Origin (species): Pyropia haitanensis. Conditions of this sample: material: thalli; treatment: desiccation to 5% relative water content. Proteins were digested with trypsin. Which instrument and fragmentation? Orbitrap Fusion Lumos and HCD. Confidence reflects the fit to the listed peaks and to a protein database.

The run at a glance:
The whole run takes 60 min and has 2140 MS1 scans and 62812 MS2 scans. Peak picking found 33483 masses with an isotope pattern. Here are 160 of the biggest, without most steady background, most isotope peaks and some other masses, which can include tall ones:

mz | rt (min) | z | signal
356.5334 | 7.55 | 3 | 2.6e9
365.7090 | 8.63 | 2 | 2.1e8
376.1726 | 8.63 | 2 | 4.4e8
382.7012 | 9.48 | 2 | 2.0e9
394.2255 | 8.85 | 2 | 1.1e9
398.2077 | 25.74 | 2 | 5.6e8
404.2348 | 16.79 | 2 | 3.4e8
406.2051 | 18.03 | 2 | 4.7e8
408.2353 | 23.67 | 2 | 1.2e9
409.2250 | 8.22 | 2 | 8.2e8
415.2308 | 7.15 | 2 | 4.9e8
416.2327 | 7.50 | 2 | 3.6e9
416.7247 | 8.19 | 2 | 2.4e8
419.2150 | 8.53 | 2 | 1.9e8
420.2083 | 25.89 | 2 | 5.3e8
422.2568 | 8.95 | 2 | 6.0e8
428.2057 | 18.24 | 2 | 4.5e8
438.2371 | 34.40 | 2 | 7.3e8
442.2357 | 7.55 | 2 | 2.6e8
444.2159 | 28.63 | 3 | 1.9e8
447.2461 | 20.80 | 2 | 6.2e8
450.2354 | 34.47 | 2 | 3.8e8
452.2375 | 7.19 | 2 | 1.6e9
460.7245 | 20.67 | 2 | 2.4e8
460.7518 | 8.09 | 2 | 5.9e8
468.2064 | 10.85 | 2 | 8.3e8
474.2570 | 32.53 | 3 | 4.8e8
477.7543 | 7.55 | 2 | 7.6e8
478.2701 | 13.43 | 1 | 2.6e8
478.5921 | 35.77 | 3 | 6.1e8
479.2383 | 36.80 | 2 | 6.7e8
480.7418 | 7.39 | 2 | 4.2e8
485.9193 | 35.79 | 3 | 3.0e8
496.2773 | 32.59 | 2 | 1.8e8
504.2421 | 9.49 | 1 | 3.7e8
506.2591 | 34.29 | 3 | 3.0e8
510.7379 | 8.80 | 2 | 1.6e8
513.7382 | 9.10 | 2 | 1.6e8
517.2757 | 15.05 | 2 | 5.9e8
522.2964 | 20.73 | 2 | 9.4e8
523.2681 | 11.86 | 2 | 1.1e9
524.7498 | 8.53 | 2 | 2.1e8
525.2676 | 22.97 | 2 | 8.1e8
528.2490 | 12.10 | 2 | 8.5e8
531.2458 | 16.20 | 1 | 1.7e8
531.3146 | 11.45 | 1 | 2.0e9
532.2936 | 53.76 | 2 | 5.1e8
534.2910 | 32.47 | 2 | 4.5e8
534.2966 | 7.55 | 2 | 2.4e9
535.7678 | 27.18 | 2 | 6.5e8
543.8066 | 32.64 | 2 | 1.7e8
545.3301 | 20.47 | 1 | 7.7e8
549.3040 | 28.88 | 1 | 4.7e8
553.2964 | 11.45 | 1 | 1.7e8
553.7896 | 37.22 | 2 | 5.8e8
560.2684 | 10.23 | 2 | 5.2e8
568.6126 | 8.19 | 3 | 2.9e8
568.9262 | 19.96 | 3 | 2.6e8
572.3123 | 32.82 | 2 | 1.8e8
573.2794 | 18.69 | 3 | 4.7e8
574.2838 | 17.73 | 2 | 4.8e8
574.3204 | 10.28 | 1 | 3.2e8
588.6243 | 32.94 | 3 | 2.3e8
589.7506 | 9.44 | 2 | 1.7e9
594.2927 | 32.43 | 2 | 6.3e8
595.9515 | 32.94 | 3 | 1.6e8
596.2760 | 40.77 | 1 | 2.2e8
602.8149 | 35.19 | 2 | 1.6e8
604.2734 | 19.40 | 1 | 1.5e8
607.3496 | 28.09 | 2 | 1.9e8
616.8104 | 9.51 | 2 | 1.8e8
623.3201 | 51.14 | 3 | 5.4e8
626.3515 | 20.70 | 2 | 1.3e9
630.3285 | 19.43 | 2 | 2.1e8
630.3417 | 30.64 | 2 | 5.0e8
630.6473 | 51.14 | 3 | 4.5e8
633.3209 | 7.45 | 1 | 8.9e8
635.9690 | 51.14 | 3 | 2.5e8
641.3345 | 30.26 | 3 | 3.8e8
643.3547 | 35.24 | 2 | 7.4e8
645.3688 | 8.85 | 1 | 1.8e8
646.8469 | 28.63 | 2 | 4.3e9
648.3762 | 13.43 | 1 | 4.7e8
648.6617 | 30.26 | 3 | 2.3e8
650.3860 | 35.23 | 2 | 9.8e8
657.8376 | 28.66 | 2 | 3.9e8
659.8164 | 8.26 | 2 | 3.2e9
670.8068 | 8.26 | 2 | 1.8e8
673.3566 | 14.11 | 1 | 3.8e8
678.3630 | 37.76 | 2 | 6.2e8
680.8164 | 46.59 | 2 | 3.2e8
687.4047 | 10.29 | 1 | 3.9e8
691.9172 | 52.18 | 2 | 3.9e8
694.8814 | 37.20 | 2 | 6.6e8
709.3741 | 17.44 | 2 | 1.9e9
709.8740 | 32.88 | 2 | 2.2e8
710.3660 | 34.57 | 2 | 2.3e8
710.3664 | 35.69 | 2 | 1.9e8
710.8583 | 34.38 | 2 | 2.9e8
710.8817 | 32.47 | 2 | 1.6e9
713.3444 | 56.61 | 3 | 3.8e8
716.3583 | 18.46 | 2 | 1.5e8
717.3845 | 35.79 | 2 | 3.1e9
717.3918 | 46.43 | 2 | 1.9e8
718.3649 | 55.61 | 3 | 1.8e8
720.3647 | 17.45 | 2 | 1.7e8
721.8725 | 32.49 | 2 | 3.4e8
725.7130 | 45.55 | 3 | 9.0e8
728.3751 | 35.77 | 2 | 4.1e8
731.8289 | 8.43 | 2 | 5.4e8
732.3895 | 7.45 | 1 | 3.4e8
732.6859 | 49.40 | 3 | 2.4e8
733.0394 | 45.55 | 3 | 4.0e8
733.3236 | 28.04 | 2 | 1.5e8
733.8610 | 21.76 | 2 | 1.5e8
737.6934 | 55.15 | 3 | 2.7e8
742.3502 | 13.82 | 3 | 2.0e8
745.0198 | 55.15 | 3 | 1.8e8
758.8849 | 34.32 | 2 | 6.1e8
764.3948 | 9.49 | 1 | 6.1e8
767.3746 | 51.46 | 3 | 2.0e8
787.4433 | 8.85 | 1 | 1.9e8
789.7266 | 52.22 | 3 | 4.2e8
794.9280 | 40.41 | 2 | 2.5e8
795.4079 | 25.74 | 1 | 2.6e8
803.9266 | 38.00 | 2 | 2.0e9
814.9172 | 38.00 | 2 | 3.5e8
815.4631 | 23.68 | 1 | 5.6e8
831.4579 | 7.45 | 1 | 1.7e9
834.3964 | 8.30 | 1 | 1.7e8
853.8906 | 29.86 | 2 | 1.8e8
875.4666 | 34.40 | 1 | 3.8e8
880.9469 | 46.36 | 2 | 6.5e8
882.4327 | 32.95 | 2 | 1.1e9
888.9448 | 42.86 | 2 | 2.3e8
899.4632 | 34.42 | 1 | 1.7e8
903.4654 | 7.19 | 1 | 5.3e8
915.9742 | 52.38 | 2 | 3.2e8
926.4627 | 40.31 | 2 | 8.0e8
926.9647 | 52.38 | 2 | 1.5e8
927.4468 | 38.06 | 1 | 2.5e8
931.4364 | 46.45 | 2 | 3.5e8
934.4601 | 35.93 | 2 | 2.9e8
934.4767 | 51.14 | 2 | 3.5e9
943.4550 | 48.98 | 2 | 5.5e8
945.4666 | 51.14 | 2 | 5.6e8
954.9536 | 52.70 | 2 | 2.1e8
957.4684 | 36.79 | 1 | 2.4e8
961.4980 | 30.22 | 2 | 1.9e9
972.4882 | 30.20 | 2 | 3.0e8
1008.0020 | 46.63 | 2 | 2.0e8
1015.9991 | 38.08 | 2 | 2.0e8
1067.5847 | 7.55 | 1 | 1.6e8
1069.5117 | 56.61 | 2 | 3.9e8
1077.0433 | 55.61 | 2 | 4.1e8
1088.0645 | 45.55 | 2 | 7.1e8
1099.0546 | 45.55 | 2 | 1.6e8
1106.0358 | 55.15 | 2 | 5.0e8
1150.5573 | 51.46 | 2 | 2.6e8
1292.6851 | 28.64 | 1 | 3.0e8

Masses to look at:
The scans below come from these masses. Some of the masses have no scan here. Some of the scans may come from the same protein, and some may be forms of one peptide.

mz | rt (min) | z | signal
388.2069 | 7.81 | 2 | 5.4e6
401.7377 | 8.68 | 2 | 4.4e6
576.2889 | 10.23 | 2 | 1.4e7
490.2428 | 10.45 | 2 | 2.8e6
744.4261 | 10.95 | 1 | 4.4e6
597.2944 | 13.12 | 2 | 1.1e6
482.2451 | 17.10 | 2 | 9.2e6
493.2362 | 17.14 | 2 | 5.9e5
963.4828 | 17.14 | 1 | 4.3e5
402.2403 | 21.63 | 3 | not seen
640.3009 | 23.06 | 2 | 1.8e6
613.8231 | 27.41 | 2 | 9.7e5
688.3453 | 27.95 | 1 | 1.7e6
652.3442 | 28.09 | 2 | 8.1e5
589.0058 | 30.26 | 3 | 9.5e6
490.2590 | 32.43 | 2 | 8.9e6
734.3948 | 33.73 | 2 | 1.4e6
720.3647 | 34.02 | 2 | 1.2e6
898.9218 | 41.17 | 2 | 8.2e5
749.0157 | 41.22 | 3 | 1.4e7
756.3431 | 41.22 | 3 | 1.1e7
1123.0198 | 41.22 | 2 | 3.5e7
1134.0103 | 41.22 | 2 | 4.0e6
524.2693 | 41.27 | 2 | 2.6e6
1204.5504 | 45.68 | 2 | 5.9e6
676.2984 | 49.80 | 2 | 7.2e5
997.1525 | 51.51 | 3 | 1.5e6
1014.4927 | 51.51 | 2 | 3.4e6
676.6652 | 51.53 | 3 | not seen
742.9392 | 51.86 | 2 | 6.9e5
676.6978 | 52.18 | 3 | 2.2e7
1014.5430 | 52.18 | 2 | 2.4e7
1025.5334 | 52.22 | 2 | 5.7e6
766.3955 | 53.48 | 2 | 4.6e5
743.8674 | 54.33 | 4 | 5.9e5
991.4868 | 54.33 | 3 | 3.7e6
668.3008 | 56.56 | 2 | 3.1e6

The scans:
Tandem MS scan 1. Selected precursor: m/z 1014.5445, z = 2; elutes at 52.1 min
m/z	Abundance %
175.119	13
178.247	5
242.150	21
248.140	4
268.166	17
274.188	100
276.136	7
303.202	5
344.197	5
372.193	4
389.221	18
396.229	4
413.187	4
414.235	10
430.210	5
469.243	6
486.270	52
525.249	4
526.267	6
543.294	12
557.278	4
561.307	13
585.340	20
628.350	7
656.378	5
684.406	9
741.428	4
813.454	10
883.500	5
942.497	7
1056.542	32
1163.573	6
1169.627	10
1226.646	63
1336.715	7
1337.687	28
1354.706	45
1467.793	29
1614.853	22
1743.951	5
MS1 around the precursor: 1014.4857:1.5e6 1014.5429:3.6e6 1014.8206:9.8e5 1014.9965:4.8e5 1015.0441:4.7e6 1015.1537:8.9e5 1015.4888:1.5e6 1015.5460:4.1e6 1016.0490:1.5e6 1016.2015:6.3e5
What each peak is:
y2 274.188
y11 1226.646
y4 486.270
y12 1354.706
y9 1056.542
y13 1467.793
y12-NH3 1337.687
y14 1614.853
internal IQ 242.150
y5 585.340
y3 389.221
b3-H2O 268.166
b5 561.307
y1 175.119
b5-H2O 543.294
y10 1169.627
y7 813.454
b4 414.235
y6 684.406
y8 942.497
internal QF 276.136
y4-NH3 469.243
b6-H2O 656.378
y3-NH3 372.193
internal QF-CO 248.140
b4-H2O 396.229
Peptide call: ATIQFIQGINEEVVPDVR
Posterior probability: 99%
From: Photosystem II reaction center Psb28 protein (psb28, Q1XDE0, Pyropia yezoensis)

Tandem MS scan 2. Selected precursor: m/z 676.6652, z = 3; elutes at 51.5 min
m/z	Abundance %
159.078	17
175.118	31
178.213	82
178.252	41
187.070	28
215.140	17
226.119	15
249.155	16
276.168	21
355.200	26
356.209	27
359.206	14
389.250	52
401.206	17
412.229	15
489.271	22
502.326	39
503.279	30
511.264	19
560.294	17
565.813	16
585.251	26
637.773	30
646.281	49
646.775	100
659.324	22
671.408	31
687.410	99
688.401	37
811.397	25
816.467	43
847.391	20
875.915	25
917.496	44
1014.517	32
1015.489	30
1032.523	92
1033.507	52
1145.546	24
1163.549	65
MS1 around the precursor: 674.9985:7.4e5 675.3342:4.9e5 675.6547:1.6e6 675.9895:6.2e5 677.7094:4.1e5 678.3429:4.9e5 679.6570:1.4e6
What each peak is:
y6 687.410
y9 1032.523
y10 1163.549
y3 389.250
y8 917.496
y7 816.467
y4 502.326
y9-H2O 1014.517
y1 175.118
y9-NH3 1015.489
b2 187.070
y10-H2O 1145.546
y2 276.168
b8-H2O 847.391
a2 159.078
b4 401.206
Peptide call: GEITGMYLMDTEGQIITR
Posterior probability: 99%
From: Photosystem II reaction center Psb28 protein (psb28, Q1XDE0, Pyropia yezoensis)

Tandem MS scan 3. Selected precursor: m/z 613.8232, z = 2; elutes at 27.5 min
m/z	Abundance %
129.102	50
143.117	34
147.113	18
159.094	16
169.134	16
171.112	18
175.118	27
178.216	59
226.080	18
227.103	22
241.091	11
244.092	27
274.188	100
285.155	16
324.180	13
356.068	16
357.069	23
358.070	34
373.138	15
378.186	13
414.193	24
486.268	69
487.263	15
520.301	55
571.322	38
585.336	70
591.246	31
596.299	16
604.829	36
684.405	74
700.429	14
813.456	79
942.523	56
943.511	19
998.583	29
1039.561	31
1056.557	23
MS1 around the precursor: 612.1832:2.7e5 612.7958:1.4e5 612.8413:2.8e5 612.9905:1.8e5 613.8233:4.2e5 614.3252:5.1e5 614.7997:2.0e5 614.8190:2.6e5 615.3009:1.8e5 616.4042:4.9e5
Compared with scan 1, this peptide measures about 801.44 Da lighter. The peaks in common include scan 1's y1, y2, y4, y5 and y6.
What each peak is:
y2 274.188
y6 684.405
y5 585.336
y4 486.268
a2 143.117
y1 175.118
internal NE 244.092
b2 171.112
internal NE-H2O 226.080
b3 285.155
internal NEE 373.138
Peptide call: GINEEVVPDVR
Posterior probability: 99%
From: Photosystem II reaction center Psb28 protein (psb28, Q1XDE0, Pyropia yezoensis)

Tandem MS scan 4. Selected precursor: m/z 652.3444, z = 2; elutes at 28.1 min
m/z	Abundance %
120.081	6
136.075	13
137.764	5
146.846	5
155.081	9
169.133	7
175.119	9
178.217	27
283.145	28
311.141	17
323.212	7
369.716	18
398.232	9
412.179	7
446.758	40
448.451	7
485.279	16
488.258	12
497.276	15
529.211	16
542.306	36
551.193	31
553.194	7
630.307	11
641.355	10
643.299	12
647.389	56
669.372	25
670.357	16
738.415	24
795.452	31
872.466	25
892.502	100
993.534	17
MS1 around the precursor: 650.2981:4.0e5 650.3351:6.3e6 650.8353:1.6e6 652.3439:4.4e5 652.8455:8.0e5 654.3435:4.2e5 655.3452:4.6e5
What each peak is:
y10 892.502
y10++ 446.758
y6 542.306
y9 795.452
a2 283.145
y8 738.415
y8++ 369.716
y11 993.534
b2 311.141
y5 485.279
y11++ 497.276
Y immonium 136.075
y1 175.119
internal PG 155.081
y9++ 398.232
b3 412.179
F immonium 120.081
Peptide call: FYTPGPVGPAAAR
Posterior probability: 99%
From: Uncharacterized protein (I4F81_009132, A0ACC3CA37, Pyropia yezoensis)

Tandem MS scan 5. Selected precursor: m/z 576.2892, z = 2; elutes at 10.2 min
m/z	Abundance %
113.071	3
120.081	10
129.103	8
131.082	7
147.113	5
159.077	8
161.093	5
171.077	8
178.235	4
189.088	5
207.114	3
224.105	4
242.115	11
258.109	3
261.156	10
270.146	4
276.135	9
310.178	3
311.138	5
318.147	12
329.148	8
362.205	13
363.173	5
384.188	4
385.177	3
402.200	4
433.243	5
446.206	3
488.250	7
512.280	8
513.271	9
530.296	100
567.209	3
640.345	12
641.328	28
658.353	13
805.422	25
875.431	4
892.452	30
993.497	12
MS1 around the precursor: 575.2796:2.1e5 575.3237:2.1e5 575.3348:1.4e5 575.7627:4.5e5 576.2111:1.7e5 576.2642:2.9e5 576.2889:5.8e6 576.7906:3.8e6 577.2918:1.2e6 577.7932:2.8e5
What each peak is:
y5 530.296
y8 892.452
y6-NH3 641.328
y7 805.422
y3 362.205
y6 658.353
y6-H2O 640.345
y9 993.497
b3-H2O 242.115
y2 261.156
F immonium 120.081
y5-NH3 513.271
internal FQ 276.135
y5-H2O 512.280
b4-H2O 329.148
b2 159.077
internal ST-H2O 171.077
y1-H2O 129.103
y9-H2O++ 488.250
a2 131.082
y4 433.243
y1 147.113
internal ST-CO 161.093
internal ST 189.088
internal PATN 384.188
internal PAT 270.146
y8-NH3 875.431
Peptide call: ASTSFQPATNK
Posterior probability: 99%
From: Uncharacterized protein (I4F81_006100, A0ACC3C0A0, Pyropia yezoensis)

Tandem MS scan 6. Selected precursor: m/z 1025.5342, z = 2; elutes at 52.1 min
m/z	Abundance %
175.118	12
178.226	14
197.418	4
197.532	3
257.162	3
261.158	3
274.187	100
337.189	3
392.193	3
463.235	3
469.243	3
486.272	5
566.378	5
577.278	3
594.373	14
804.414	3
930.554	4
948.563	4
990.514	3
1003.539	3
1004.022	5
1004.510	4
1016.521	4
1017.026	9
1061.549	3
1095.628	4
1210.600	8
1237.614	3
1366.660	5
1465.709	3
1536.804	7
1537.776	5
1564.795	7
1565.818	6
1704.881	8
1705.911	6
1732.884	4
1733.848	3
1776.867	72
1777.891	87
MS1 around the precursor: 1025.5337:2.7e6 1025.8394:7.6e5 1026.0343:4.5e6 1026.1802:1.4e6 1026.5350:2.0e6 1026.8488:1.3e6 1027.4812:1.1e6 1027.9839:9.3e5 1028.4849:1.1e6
What each peak is: none
Peptide call: unidentified

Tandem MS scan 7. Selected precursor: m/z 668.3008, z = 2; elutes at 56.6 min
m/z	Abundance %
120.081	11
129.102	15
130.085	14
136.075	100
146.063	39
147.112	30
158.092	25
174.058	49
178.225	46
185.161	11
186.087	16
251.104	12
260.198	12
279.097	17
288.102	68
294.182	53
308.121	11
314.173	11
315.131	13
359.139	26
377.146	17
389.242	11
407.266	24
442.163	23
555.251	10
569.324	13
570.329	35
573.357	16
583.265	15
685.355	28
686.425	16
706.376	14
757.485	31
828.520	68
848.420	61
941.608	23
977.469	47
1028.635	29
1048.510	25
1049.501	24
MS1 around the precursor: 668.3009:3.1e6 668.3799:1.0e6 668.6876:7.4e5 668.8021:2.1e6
What each peak is:
Y immonium 136.075
b2 288.102
y6 848.420
y2 294.182
b1 174.058
y7 977.469
a1 146.063
y4 570.329
y1 147.112
y5 685.355
b3 359.139
internal NA-CO 158.092
y3 407.266
internal YDY 442.163
internal YD 279.097
internal NA 186.087
y1-H2O 129.102
y1-NH3 130.085
internal NAE 315.131
internal YD-CO 251.104
F immonium 120.081
Peptide call: (+42.01)-MNAEYDYLFK
Posterior probability: 99%
From: Uncharacterized protein (I4F81_006100, A0ACC3C0A0, Pyropia yezoensis)
Probable second peptide in the scan: SGYSLAALALELK (2+, m/z 668.38): y2 260.198, y3 389.242, y5 573.357, y7 757.485, y8 828.520, y9 941.608, y10 1028.635

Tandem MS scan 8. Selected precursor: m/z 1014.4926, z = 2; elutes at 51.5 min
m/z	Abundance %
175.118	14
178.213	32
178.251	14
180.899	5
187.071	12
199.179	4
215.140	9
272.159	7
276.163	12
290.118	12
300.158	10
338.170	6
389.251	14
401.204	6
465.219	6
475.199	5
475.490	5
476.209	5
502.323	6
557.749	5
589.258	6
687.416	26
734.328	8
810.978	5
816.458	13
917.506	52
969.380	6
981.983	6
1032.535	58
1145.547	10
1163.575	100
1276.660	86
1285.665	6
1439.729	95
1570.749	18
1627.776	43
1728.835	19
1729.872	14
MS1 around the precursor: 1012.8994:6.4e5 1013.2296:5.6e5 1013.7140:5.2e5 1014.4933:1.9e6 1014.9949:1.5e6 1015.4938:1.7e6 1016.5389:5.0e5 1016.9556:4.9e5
Same neutral mass as scan 2, at another charge and at about the same time. Recurring here: that scan's y1, y2, y3, y6, y7, y8, y9 and y10.
What each peak is:
y10 1163.575
y12 1439.729
y11 1276.660
y9 1032.535
y8 917.506
y14 1627.776
y6 687.416
y15 1728.835
y13 1570.749
y1 175.118
y3 389.251
y7 816.458
internal TGM 290.118
y2 276.163
b2 187.071
b3 300.158
internal IT 215.140
b7-H2O 734.328
a3 272.159
b4 401.204
b6 589.258
internal GMYL 465.219
Peptide call: GEITGMYLMDTEGQIITR
Posterior probability: 99%
From: Photosystem II reaction center Psb28 protein (psb28, Q1XDE0, Pyropia yezoensis)

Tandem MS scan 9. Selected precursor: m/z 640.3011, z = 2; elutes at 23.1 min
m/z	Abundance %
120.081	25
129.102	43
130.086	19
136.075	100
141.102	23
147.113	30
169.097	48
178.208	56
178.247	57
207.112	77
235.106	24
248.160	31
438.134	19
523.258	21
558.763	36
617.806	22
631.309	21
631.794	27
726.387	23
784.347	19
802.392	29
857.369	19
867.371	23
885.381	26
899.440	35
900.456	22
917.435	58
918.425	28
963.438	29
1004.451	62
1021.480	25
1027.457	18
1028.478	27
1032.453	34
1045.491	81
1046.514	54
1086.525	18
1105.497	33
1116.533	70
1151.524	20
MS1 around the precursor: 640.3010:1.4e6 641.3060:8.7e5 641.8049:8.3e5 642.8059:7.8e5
What each peak is:
Y immonium 136.075
y9 1045.491
a2 207.112
y10 1116.533
a9 1004.451
y8 917.435
y1-H2O 129.102
y10++ 558.763
y8-H2O 899.440
b9 1032.453
y2 248.160
y1 147.113
precursor-NH3++ 631.794
y9-NH3 1028.478
b8 885.381
F immonium 120.081
b2 235.106
b8-H2O 867.371
y9++ 523.258
y1-NH3 130.086
Peptide call: YAQDNGLTFTK + a sodium ion in place of a proton (+21.982 Da) (site open)
Posterior probability: 90%
From: Photosystem II reaction center Psb28 protein (psb28, Q1XDE0, Pyropia yezoensis)

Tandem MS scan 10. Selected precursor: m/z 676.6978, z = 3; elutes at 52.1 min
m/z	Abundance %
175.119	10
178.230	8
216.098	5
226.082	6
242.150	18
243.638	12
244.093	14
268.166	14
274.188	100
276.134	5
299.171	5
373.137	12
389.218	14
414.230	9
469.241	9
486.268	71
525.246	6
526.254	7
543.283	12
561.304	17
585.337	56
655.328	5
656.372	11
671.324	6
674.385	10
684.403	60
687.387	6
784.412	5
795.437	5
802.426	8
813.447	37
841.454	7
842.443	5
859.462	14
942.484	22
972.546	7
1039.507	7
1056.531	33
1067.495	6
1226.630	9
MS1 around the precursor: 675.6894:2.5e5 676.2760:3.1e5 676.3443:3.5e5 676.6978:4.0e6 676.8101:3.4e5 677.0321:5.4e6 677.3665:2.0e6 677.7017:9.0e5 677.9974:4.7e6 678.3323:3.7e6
The same neutral mass as scan 1, at another charge and at about the same time. The peaks in common include that scan's y3, y4, y5, y6, y7, y8, y9 and y11.
What each peak is:
y2 274.188
y4 486.268
y6 684.403
y5 585.337
y7 813.447
y9 1056.531
y8 942.484
internal IQ 242.150
b5 561.304
y3 389.218
b3-H2O 268.166
internal NE 244.093
b8 859.462
y4++ 243.638
internal NEE 373.137
b5-H2O 543.283
b6-H2O 656.372
b6 674.385
y1 175.119
b4 414.230
y4-NH3 469.241
y11 1226.630
y9-NH3 1039.507
b8-H2O 841.454
b9 972.546
internal NE-H2O 226.082
b8-NH3 842.443
y7-H2O 795.437
internal NE-CO 216.098
internal IQG 299.171
internal QF 276.134
Peptide call: ATIQFIQGINEEVVPDVR
Posterior probability: 99%
From: Photosystem II reaction center Psb28 protein (psb28, Q1XDE0, Pyropia yezoensis)

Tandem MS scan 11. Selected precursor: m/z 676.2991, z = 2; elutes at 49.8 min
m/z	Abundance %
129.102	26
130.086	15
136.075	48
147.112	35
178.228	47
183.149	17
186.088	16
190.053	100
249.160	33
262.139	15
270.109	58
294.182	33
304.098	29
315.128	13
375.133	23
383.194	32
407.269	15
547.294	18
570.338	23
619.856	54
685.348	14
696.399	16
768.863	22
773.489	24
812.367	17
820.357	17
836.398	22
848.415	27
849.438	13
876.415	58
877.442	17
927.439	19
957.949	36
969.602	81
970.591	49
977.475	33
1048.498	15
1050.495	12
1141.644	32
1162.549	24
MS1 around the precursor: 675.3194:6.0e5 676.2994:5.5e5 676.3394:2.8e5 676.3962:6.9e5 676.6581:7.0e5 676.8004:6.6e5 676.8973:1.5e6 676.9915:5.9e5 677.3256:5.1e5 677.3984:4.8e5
Relative to scan 7, the neutral mass is about 16.00 Da heavier. Recurring here: scan 7's y1, y2, y3, y4, y5, y6 and y7. Moved by the same mass: that scan's b1 to 190.053, b2 to 304.098, b3 to 375.133.
What each peak is:
b1 190.053
Y immonium 136.075
y1 147.112
y2 294.182
y7 977.475
b2 304.098
y6 848.415
y1-H2O 129.102
y9 1162.549
b3 375.133
y4 570.338
y1-NH3 130.086
y3 407.269
y8 1048.498
y5 685.348
internal NAE 315.128
Peptide call: (+42.01)-M(+15.99)NAEYDYLFK
Posterior probability: 99%
From: Uncharacterized protein (I4F81_006100, A0ACC3C0A0, Pyropia yezoensis)

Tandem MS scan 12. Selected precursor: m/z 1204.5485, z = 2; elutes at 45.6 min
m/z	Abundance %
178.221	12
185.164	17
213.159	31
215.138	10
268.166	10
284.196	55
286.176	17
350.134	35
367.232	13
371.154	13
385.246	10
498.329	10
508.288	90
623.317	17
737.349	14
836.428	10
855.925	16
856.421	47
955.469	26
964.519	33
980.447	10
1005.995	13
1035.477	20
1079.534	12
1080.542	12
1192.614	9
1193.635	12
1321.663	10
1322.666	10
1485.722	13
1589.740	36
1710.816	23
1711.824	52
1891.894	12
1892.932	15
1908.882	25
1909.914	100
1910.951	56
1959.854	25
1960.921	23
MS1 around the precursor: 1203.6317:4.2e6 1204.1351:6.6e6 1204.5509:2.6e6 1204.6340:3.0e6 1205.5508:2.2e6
What each peak is:
y15 1589.740
b3 350.134
y9 1035.477
y19++ 980.447
Peptide call: GEYVPGSEPTADAVGTFEAGYKY
Posterior probability: 60%
Runners-up: anything else (40%)
From: Uncharacterized protein (I4F81_004202, A0ACC3BV45, Pyropia yezoensis), if the peptide is right

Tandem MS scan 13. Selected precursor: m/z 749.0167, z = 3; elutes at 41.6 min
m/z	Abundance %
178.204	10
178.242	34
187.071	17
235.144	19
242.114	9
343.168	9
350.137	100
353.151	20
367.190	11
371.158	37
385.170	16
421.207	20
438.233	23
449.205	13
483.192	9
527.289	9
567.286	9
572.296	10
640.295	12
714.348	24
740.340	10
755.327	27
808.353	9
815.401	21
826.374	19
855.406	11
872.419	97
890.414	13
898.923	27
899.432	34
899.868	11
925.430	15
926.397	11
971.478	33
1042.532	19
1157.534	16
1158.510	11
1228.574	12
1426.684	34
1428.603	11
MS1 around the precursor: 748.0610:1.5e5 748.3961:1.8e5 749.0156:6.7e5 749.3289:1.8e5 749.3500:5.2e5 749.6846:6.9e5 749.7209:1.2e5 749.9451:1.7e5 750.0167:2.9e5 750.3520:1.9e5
What each peak is:
b3 350.137
y8 872.419
internal PGSE 371.158
y18++ M+1 899.432
y14 1426.684
y9 971.478
y18++ 898.923
y6 714.348
y4 438.233
y7 815.401
y4-NH3 421.207
y10 1042.532
b2 187.071
y11 1157.534
internal PTAD 385.170
y18-NH3++ 890.414
b4 449.205
y12 1228.574
internal PGS 242.114
y5 567.286
Peptide call: GEYVPGSEPTADAVGTFEAGYK
Posterior probability: 99%
From: Uncharacterized protein (I4F81_004202, A0ACC3BV45, Pyropia yezoensis)

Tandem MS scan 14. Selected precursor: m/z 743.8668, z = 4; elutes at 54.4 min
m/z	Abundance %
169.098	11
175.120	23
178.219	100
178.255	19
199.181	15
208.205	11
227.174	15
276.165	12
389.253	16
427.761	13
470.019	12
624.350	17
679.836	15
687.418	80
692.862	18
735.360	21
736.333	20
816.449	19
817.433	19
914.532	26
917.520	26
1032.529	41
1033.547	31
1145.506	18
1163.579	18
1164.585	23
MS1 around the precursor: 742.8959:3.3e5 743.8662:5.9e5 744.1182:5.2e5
Compared with scan 2, the neutral mass is about 944.46 Da heavier. The peaks in common include scan 2's y1, y2, y3, y6, y7 and y9.
What each peak is:
y6 687.418
y9 1032.529
y8 917.520
y10 M+1 1164.585
y1 175.120
y7 816.449
y10 1163.579
y3 389.253
b2 227.174
a2 199.181
y2 276.165
Peptide call: ILDASMADKGEITGMYLMDTEGQIITR
Posterior probability: 90%
From: Photosystem II reaction center Psb28 protein (psb28, Q1XDE0, Pyropia yezoensis)

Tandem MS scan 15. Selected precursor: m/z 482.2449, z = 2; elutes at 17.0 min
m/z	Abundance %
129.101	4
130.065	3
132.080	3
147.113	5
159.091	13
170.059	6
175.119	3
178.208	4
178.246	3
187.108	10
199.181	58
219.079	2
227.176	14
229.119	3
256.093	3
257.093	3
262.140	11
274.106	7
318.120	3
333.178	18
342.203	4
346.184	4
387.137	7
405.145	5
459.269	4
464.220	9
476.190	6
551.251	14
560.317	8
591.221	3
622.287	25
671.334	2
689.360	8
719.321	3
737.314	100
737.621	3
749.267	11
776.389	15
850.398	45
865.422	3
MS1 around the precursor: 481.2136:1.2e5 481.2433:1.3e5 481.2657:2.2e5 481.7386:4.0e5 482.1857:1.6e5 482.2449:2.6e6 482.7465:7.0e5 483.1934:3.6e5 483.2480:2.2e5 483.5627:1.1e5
What each peak is:
y7 737.314
a2 199.181
y8 850.398
y6 622.287
y3 333.178
y5 551.251
b2 227.176
y2 262.140
y4 464.220
internal DAS 274.106
y1 147.113
internal DASM 405.145
b3 342.203
y1-H2O 129.101
internal DAS-H2O 256.093
internal LD 229.119
internal SM 219.079
Peptide call: ILDASMADK
Posterior probability: 99%
From: Photosystem II reaction center Psb28 protein (psb28, Q1XDE0, Pyropia yezoensis)

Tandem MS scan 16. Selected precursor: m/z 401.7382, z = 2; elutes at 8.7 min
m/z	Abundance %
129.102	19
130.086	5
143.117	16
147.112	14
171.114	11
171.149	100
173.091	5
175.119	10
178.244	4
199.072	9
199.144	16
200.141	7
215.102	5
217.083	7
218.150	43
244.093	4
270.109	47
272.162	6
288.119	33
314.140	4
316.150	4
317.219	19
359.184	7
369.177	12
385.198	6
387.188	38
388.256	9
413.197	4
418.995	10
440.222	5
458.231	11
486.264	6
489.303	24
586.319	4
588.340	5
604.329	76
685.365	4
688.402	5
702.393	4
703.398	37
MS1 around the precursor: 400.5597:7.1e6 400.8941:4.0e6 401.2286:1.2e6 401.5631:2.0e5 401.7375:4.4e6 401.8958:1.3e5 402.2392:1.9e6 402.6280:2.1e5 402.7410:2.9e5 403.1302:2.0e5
What each peak is:
a2 171.149
y6 604.329
internal DTA-H2O 270.109
y2 218.150
internal VDTA 387.188
y7 703.398
internal DTA 288.119
y5 489.303
y3 317.219
y1-H2O 129.102
internal AV-CO 143.117
b2 199.144
y1 147.112
internal AV 171.114
internal DT-H2O 199.072
y4 388.256
internal DT 217.083
y2-H2O 200.141
internal TAV 272.162
internal VD 215.102
internal TA 173.091
y1-NH3 130.086
internal VDT 316.150
y6-H2O 586.319
Peptide call: VVDTAVAK
Posterior probability: 99%
From: Uncharacterized protein (I4F81_006100, A0ACC3C0A0, Pyropia yezoensis)

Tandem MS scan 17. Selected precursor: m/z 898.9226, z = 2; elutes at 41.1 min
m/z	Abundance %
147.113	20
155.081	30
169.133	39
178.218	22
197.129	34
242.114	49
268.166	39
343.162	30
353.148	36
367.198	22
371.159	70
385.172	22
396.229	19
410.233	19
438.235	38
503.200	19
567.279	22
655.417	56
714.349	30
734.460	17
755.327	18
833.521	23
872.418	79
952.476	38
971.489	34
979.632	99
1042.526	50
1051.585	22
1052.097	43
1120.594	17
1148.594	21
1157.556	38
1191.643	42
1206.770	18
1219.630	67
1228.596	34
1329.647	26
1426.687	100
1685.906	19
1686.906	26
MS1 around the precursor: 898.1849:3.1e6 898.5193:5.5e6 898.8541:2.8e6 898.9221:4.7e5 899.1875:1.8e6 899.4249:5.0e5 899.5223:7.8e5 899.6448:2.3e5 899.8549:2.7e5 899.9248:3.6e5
Relative to scan 13, this peptide measures about 448.20 Da lighter. Recurring here: that scan's y5, y6, y8, y9, y10, y11, y12 and y14. Shifted by that mass: that scan's y7 to 367.198 (y3 here).
What each peak is:
y14 1426.687
y8 872.418
b4 371.159
y10 1042.526
b3 242.114
y11 1157.556
y4 438.235
b4-H2O 353.148
y12 1228.596
y9 971.489
b2 155.081
y6 714.349
a4 343.162
y13 1329.647
y5 567.279
internal PTAD 385.172
y3 367.198
y1 147.113
b8 755.327
Peptide call: PGSEPTADAVGTFEAGYK
Posterior probability: 99%
From: Uncharacterized protein (I4F81_004202, A0ACC3BV45, Pyropia yezoensis)

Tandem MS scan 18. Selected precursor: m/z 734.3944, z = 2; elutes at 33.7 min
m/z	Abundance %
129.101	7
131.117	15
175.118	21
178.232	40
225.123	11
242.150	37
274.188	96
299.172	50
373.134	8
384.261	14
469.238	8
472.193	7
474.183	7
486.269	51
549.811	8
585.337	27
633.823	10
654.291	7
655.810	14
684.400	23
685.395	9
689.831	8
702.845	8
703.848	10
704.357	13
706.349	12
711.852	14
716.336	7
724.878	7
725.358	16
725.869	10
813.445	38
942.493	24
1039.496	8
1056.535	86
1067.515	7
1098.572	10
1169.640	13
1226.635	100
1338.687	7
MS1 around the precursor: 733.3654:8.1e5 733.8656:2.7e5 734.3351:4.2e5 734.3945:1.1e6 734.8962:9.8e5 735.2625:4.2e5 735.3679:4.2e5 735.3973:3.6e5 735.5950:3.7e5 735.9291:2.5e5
Compared with scan 3, the neutral mass is about 241.14 Da heavier. Shared peaks include scan 3's y1, y2, y4, y5 and y6.
What each peak is:
y11 1226.635
y2 274.188
y9 1056.535
y4 486.269
b3 299.172
y7 813.445
b2 242.150
y5 585.337
y8 942.493
y6 684.400
y1 175.118
b2-NH3 225.123
internal NEE 373.134
y4-NH3 469.238
y9-NH3 1039.496
Peptide call: IQGINEEVVPDVR
Posterior probability: 99%
From: Photosystem II reaction center Psb28 protein (psb28, Q1XDE0, Pyropia yezoensis)

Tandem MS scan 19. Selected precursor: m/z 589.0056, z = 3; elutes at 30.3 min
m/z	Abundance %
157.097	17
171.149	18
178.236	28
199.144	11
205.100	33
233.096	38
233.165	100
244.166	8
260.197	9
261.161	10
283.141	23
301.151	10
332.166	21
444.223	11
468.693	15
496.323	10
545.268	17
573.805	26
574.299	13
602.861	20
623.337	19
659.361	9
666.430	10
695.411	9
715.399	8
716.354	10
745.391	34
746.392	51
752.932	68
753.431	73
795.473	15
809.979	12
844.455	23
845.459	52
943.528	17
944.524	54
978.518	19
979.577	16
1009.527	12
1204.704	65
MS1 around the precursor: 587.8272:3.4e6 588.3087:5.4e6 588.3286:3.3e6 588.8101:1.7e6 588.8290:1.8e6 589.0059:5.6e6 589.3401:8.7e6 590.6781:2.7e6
What each peak is:
a2 233.165
y14++ M+1 753.431
y14++ 752.932
y11 1204.704
y11++ 602.861
y9 979.577
y7 795.473
y6 666.430
b2 261.161
y4 496.323
internal N(+0.98)GK 301.151
y2 260.197
y13++ 695.411
Peptide call: FIN(+0.98)GKPQAIEAVHVIK
Posterior probability: 98%
From: Photosystem II reaction center Psb28 protein (psb28, Q1XDE0, Pyropia yezoensis)

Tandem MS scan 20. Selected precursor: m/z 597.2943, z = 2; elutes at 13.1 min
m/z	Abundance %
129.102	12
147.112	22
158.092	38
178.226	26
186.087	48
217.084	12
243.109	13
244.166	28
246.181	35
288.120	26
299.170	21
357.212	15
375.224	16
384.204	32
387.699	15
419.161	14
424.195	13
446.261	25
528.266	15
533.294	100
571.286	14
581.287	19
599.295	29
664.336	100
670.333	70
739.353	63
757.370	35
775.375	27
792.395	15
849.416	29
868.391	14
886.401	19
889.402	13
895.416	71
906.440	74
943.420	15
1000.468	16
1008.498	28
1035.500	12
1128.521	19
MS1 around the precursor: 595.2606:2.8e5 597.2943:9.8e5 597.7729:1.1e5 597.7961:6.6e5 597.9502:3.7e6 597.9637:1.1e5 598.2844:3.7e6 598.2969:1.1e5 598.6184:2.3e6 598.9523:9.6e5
What each peak is:
y8 895.416
b2 186.087
a2 158.092
y2 244.166
y9 1008.498
y1 147.112
b3 299.170
y1-H2O 129.102
Peptide call: NAISNDTYAPK
Posterior probability: 90%
From: Uncharacterized protein (I4F81_004135, A0ACC3BV56, Pyropia yezoensis)

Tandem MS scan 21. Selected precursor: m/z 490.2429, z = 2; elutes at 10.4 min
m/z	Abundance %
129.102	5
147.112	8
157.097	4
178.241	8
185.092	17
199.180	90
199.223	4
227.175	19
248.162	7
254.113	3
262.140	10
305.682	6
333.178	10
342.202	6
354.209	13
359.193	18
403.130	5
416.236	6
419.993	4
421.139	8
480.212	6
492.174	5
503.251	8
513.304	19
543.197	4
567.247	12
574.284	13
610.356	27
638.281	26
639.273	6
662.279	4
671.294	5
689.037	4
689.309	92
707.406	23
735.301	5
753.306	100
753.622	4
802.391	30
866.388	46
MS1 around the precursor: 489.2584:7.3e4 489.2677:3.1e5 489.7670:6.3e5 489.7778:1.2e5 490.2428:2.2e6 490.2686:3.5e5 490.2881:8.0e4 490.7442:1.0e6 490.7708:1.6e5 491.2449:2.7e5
Relative to scan 15, the neutral mass is about 16.00 Da heavier. The peaks in common include scan 15's b2, b3, y1, y2 and y3. Shifted by that mass: scan 15's y4 to 480.212, y5 to 567.247, y6 to 638.281, y7 to 753.306, y8 to 866.388.
What each peak is:
y7 753.306
y7-CH4SO 689.309
a2 199.180
y8 866.388
y8-CH4SO 802.391
y6 638.281
b2 227.175
y6-CH4SO 574.284
y5 567.247
y3 333.178
y2 262.140
y1 147.112
internal DASM(+15.99) 421.139
y4 480.212
b3 342.202
y1-H2O 129.102
y7-H2O 735.301
Peptide call: ILDASM(+15.99)ADK
Posterior probability: 99%
From: Photosystem II reaction center Psb28 protein (psb28, Q1XDE0, Pyropia yezoensis)

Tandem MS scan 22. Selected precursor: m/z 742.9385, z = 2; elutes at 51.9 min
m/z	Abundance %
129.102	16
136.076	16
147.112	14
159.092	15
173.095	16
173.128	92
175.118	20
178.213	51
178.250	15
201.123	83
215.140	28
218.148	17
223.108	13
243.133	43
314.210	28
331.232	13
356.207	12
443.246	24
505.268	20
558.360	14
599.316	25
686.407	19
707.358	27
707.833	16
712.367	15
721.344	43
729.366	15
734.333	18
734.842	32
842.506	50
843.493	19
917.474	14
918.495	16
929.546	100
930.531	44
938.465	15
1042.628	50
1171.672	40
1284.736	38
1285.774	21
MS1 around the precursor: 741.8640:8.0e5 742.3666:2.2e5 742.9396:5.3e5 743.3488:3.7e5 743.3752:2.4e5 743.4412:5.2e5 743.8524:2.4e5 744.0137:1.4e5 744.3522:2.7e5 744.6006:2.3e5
What each peak is:
y9 929.546
a2 173.128
b2 201.123
y10 1042.628
y8 842.506
internal LE 243.133
y11 1171.672
y12 1284.736
b3 314.210
internal LE-CO 215.140
b4 443.246
y6 686.407
y2 218.148
y1-H2O 129.102
y1 147.112
y5 558.360
y3 331.232
Peptide call: TVLELSGVQNILAK
Posterior probability: 99%
From: Small ribosomal subunit protein uS5c (rps5, Q1XDJ0, Pyropia yezoensis)

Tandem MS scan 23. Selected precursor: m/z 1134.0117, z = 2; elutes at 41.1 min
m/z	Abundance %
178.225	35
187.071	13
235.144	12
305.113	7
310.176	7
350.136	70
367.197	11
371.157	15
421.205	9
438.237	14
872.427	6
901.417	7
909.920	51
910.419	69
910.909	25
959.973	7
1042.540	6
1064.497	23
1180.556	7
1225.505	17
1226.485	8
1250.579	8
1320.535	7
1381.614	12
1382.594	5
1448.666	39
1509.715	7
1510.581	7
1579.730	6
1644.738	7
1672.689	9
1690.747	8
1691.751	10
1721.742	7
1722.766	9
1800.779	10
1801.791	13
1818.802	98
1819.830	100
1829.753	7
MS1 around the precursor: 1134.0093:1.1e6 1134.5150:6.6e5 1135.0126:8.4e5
Against scan 13, this peptide measures about 21.98 Da heavier. Recurring here: that scan's b2, b3, y4, y8 and y10. Shifted by that mass, divided by the ion's charge: that scan's y12 to 1250.579, y14 to 1448.666, y18++ to 909.920.
What each peak is:
y18 1818.802
b3 350.136
y18++ M+1 910.419
y18++ 909.920
y14 1448.666
b12 1225.505
internal PGSE 371.157
y4 438.237
y18-NH3 1801.791
b2 187.071
y3 367.197
y18-H2O 1800.779
y4-NH3 421.205
y12 1250.579
y17 1721.742
y2 310.176
b18 1829.753
y10 1042.540
y8 872.427
Peptide call: GEYVPGSEPTADAVGTFEAGYK with a sodium ion in place of a proton (+21.982 Da); the site is not settled
Posterior probability: 90%
From: Uncharacterized protein (I4F81_004202, A0ACC3BV45, Pyropia yezoensis)

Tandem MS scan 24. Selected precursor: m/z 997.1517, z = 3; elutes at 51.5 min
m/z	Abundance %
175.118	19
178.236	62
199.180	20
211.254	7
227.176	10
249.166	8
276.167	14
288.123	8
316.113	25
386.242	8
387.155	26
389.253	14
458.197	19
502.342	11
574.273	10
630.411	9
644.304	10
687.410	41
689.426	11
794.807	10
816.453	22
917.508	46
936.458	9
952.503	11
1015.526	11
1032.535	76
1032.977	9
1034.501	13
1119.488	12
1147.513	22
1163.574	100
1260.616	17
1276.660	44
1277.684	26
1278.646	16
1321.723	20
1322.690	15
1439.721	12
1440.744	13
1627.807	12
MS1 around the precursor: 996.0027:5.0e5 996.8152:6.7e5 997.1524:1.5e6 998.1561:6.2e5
What each peak is:
y10 1163.574
y9 1032.535
y8 917.508
y11 1276.660
y6 687.410
b11 1147.513
y7 816.453
a2 199.180
y1 175.118
b12 1260.616
y3 389.253
y2 276.167
y12 1439.721
y14 1627.807
y4 502.342
y9-NH3 1015.526
b2 227.176
b11++ 574.273
Peptide call: ILDASM(+15.99)ADKGEITGMYLMDTEGQIITR at M+1
Posterior probability: 99%
From: Photosystem II reaction center Psb28 protein (psb28, Q1XDE0, Pyropia yezoensis)

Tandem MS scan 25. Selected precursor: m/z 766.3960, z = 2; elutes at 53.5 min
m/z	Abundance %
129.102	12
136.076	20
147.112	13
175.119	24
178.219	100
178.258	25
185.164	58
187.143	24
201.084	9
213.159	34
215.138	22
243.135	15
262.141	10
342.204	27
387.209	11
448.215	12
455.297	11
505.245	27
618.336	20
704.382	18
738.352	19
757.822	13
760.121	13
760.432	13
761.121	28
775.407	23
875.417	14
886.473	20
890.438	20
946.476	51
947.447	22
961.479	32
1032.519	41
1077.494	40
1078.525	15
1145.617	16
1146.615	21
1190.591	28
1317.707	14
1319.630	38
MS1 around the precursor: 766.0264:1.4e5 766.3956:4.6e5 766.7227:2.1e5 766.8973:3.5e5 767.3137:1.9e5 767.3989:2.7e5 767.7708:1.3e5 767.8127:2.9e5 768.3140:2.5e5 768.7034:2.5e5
What each peak is:
a2 185.164
y8 946.476
y9 1077.494
y11 1319.630
b2 213.159
y10 1190.591
y4 505.245
b3 342.204
y5 618.336
y7 875.417
y1 147.112
y3 448.215
y1-H2O 129.102
y2 262.141
Peptide call: VIELMAQELGWN(+0.98)K
Posterior probability: 99%
From: Uncharacterized protein (I4F81_012068, A0ACC3CHB7, Pyropia yezoensis)

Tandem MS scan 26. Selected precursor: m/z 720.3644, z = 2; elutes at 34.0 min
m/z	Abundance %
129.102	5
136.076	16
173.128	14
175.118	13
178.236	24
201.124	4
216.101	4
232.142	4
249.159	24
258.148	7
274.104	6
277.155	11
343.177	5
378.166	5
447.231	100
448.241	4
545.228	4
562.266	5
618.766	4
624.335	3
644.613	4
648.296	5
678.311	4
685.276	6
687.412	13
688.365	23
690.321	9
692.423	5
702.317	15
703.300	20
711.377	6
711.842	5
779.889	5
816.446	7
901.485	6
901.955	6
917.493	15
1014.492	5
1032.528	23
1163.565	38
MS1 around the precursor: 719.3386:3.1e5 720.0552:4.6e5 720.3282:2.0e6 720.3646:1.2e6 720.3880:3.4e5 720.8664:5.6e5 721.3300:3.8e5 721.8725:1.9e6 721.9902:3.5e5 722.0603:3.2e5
Against scan 8, this peptide measures about 588.26 Da lighter. Shared peaks include that scan's y1, y6, y7, y8, y9 and y10.
What each peak is:
y10 1163.565
a2 249.159
y9 1032.528
Y immonium 136.076
y8 917.493
y1 175.118
y6 687.412
b2 277.155
y7 816.446
precursor-NH3++ 711.842
Peptide call: YLMDTEGQIITR
Posterior probability: 99%
From: Photosystem II reaction center Psb28 protein (psb28, Q1XDE0, Pyropia yezoensis)

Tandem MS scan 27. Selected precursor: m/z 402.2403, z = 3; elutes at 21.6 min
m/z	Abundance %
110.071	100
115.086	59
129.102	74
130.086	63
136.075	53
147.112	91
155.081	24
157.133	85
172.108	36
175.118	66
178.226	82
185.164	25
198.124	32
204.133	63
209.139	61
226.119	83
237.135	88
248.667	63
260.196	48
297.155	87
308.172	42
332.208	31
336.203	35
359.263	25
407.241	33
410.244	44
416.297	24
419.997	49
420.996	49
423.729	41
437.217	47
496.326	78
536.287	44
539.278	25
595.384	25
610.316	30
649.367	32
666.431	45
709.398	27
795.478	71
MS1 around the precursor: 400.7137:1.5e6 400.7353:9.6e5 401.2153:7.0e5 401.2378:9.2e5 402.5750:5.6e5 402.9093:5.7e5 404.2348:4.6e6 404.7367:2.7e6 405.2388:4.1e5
Relative to scan 19, this peptide measures about 560.30 Da lighter. The peaks in common include that scan's y2, y4, y6 and y7.
What each peak is:
H immonium 110.071
y1 147.112
internal VH 237.135
b3 297.155
b2 226.119
y4 496.326
y1-H2O 129.102
y7 795.478
y4++ 248.667
y1-NH3 130.086
internal VH-CO 209.139
y2 260.196
internal EAVH 437.217
y6 666.431
b4 410.244
internal AVH 308.172
b8++ 423.729
internal VHV 336.203
internal AVHV 407.241
a2 198.124
b6 610.316
b7 709.398
y3 359.263
b5 539.278
y5 595.384
Peptide call: PQAIEAVHVIK
Posterior probability: 99%
From: Photosystem II reaction center Psb28 protein (psb28, Q1XDE0, Pyropia yezoensis)

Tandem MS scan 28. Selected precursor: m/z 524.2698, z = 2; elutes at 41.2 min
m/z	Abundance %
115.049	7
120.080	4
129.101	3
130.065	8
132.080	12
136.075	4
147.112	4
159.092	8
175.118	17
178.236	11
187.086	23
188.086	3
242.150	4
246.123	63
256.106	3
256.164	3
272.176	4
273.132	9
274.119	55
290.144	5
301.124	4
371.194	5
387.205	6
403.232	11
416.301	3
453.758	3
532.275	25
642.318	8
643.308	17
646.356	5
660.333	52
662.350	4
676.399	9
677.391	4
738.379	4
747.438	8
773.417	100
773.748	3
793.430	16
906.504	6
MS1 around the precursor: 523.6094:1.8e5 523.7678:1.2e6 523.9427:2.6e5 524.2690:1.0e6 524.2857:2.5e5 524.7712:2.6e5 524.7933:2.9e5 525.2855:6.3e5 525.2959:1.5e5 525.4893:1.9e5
What each peak is:
y6 773.417
a2 246.123
b2 274.119
y5 660.333
y4 532.275
y1 175.118
y5-NH3 643.308
y3 403.232
W immonium 159.092
y5-H2O 642.318
b3 387.205
internal LQE 371.194
y2 290.144
internal LQ 242.150
b2-H2O 256.106
Peptide call: SWLQEIDR at M+1
Posterior probability: 99%
From: Uncharacterized protein (I4F81_006100, A0ACC3C0A0, Pyropia yezoensis)

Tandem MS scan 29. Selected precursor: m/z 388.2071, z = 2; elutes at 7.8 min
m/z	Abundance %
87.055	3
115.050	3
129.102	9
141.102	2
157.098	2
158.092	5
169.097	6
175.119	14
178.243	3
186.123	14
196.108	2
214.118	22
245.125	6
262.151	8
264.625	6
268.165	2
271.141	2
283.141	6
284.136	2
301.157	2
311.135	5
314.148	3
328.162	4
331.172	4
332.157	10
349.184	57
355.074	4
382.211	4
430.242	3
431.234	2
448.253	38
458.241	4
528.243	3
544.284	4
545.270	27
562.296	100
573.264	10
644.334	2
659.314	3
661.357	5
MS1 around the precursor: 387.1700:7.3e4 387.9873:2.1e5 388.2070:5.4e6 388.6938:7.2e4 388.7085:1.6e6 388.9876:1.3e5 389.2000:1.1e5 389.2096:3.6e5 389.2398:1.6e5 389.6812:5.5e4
What each peak is:
y5 562.296
y3 349.184
y4 448.253
y5-NH3 545.270
b3 214.118
a3 186.123
y1 175.119
y3-NH3 332.157
internal GV-CO 129.102
y2 262.151
y2-NH3 245.125
y1-NH3 158.092
y6 661.357
b4-NH3 311.135
b4 328.162
y5-H2O 544.284
y3-H2O 331.172
b2 115.050
y4-H2O 430.242
a2 87.055
b3-H2O 196.108
internal GV 157.098
y6-NH3 644.334
internal GVN 271.141
Peptide call: GGVNVSSR
Posterior probability: 99%
From: Uncharacterized protein (I4F81_006100, A0ACC3C0A0, Pyropia yezoensis)

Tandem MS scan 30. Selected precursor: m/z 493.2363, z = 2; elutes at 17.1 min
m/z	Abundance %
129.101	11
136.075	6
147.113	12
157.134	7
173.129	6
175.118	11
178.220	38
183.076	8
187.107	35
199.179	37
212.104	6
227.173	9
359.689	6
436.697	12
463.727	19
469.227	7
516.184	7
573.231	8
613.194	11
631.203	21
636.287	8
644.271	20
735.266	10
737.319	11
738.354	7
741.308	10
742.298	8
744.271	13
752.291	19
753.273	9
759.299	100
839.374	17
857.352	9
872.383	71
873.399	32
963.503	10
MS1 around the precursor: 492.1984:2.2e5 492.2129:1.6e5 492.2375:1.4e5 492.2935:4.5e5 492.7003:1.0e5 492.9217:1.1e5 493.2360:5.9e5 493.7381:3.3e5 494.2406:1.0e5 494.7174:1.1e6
Against scan 15, this peptide measures about 21.98 Da heavier. Recurring here: scan 15's b2 and y1. Shifted by that mass: that scan's y5 to 573.231, y6 to 644.271, y7 to 759.299, y8 to 872.383.
What each peak is:
y7 759.299
y8 872.383
a2 199.179
y6 644.271
b8 839.374
y8++ 436.697
y1 147.113
y1-H2O 129.101
b2 227.173
y5 573.231
Peptide call: ILDASMADK with a sodium ion in place of a proton (+21.982 Da) (unlocalised)
Posterior probability: 90%
From: Photosystem II reaction center Psb28 protein (psb28, Q1XDE0, Pyropia yezoensis)

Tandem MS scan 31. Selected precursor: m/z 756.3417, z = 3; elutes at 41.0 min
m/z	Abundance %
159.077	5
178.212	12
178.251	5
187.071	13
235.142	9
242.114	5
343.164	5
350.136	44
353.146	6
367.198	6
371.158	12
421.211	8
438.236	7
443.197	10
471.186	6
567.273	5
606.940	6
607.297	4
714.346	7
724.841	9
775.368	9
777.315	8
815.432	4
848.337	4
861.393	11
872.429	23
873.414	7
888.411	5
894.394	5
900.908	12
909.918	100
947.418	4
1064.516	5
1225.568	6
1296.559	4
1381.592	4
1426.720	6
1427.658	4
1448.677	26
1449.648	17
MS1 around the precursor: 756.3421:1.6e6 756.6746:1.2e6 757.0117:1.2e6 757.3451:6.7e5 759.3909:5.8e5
Same neutral mass as scan 23, in a different charge state and at about the same time. The peaks in common include that scan's b2, b3, y3, y4, y8, y14 and y18++.
What each peak is:
y18++ 909.918
b3 350.136
y14 1448.677
y8 872.429
b2 187.071
internal PGSE 371.158
y18-H2O++ 900.908
y17++ 861.393
y14++ 724.841
y4-NH3 421.211
y4 438.236
y6 714.346
y3 367.198
y5 567.273
a2 159.077
internal PGS 242.114
b13 1296.559
Peptide call: GEYVPGSEPTADAVGTFEAGYK + a sodium ion in place of a proton (+21.982 Da) (site open)
Posterior probability: 90%
From: Uncharacterized protein (I4F81_004202, A0ACC3BV45, Pyropia yezoensis)

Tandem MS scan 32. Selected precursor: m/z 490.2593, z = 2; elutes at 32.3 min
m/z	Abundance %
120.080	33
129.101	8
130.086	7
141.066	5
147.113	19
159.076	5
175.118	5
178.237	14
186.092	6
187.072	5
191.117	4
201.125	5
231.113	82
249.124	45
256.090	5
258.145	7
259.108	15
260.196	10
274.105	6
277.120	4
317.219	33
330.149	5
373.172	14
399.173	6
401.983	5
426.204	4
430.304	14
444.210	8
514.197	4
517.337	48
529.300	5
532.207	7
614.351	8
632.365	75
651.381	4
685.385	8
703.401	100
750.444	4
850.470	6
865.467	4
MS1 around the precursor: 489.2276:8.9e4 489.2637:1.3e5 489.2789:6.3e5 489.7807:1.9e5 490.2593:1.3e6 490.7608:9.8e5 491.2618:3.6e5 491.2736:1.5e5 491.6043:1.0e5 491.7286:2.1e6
What each peak is:
y7 703.401
y6 632.365
y5 517.337
a2 249.124
y3 317.219
F immonium 120.080
y1 147.113
b2-H2O 259.108
internal DSLG 373.172
y4 430.304
y2 260.196
y1-H2O 129.101
y7-H2O 685.385
y6-H2O 614.351
y1-NH3 130.086
b5-H2O 532.207
internal SLG 258.145
internal ADS 274.105
y8 850.470
internal AD 187.072
b3-H2O 330.149
internal AD-CO 159.076
internal SL 201.125
b2 277.120
Peptide call: EFADSLGIK
Posterior probability: 99%
From: Uncharacterized protein (I4F81_006100, A0ACC3C0A0, Pyropia yezoensis)

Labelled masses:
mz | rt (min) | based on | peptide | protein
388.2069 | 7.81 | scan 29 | GGVNVSSR | Uncharacterized protein (A0ACC3C0A0)
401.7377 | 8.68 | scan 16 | VVDTAVAK | Uncharacterized protein (A0ACC3C0A0)
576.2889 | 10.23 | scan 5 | ASTSFQPATNK | Uncharacterized protein (A0ACC3C0A0)
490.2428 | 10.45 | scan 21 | ILDASM(+15.99)ADK | psb28
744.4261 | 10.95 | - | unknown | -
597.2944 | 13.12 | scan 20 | NAISNDTYAPK | Uncharacterized protein (A0ACC3BV56)
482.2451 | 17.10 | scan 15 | ILDASMADK | psb28
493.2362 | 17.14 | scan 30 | ILDASMADK with a sodium ion in place of a proton (+21.982 Da) (unlocalised) | psb28
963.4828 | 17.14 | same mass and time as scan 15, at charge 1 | ILDASMADK | psb28
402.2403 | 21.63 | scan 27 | PQAIEAVHVIK | psb28
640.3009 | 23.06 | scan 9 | YAQDNGLTFTK and a sodium ion in place of a proton (+21.982 Da), position not fixed by the fragments | psb28
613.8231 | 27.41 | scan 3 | GINEEVVPDVR | psb28
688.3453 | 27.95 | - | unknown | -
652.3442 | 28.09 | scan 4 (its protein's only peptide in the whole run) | FYTPGPVGPAAAR | Uncharacterized protein (A0ACC3CA37) (rests on one peptide)
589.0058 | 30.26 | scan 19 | FIN(+0.98)GKPQAIEAVHVIK | psb28
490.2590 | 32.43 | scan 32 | EFADSLGIK | Uncharacterized protein (A0ACC3C0A0)
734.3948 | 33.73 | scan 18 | IQGINEEVVPDVR | psb28
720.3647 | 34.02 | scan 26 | YLMDTEGQIITR | psb28
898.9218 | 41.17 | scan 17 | PGSEPTADAVGTFEAGYK | Uncharacterized protein (A0ACC3BV45)
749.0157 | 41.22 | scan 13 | GEYVPGSEPTADAVGTFEAGYK | Uncharacterized protein (A0ACC3BV45)
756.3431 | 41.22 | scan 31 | GEYVPGSEPTADAVGTFEAGYK with a sodium ion in place of a proton (+21.982 Da) (unlocalised) | Uncharacterized protein (A0ACC3BV45)
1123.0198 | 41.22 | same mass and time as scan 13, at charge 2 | GEYVPGSEPTADAVGTFEAGYK | Uncharacterized protein (A0ACC3BV45)
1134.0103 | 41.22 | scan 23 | GEYVPGSEPTADAVGTFEAGYK, carrying a sodium ion in place of a proton (+21.982 Da) at an undetermined site | Uncharacterized protein (A0ACC3BV45)
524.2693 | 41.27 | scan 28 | SWLQEIDR at M+1 | Uncharacterized protein (A0ACC3C0A0)
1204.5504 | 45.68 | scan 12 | GEYVPGSEPTADAVGTFEAGYKY (uncertain) | Uncharacterized protein (A0ACC3BV45), if the peptide is right
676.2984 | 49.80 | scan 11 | (+42.01)-M(+15.99)NAEYDYLFK | Uncharacterized protein (A0ACC3C0A0)
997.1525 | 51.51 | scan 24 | ILDASM(+15.99)ADKGEITGMYLMDTEGQIITR at M+1 | psb28
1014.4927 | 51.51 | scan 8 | GEITGMYLMDTEGQIITR | psb28
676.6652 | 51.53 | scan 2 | GEITGMYLMDTEGQIITR | psb28
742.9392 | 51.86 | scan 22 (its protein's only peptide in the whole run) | TVLELSGVQNILAK | rps5 (rests on one peptide)
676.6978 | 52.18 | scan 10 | ATIQFIQGINEEVVPDVR | psb28
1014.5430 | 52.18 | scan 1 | ATIQFIQGINEEVVPDVR | psb28
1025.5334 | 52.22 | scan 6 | unknown | -
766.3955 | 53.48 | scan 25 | VIELMAQELGWN(+0.98)K | Uncharacterized protein (A0ACC3CHB7)
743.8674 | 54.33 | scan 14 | ILDASMADKGEITGMYLMDTEGQIITR | psb28
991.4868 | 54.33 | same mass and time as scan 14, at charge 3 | ILDASMADKGEITGMYLMDTEGQIITR | psb28
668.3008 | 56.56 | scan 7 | (+42.01)-MNAEYDYLFK | Uncharacterized protein (A0ACC3C0A0)

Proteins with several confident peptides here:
- Scans 1, 2, 3, 8, 9, 10, 14, 15, 18, 19, 21, 24, 26, 27 and 30: 10 peptides of Photosystem II reaction center Psb28 protein (psb28, Q1XDE0, Pyropia yezoensis). These scans cover residues 2-19, 40-66, 72-87 and 102-112 of its 115 residues.
- Scans 5, 7, 11, 16, 28, 29 and 32: 6 peptides of Uncharacterized protein (I4F81_006100, A0ACC3C0A0, Pyropia yezoensis). These scans cover residues 1-10, 101-108, 130-146, 171-181 and 185-192 of its 203 residues.
- Scans 13, 17, 23 and 31: 2 peptides of Uncharacterized protein (I4F81_004202, A0ACC3BV45, Pyropia yezoensis). These scans cover residues 391-412 of its 413 residues. Scan 12 may belong here too.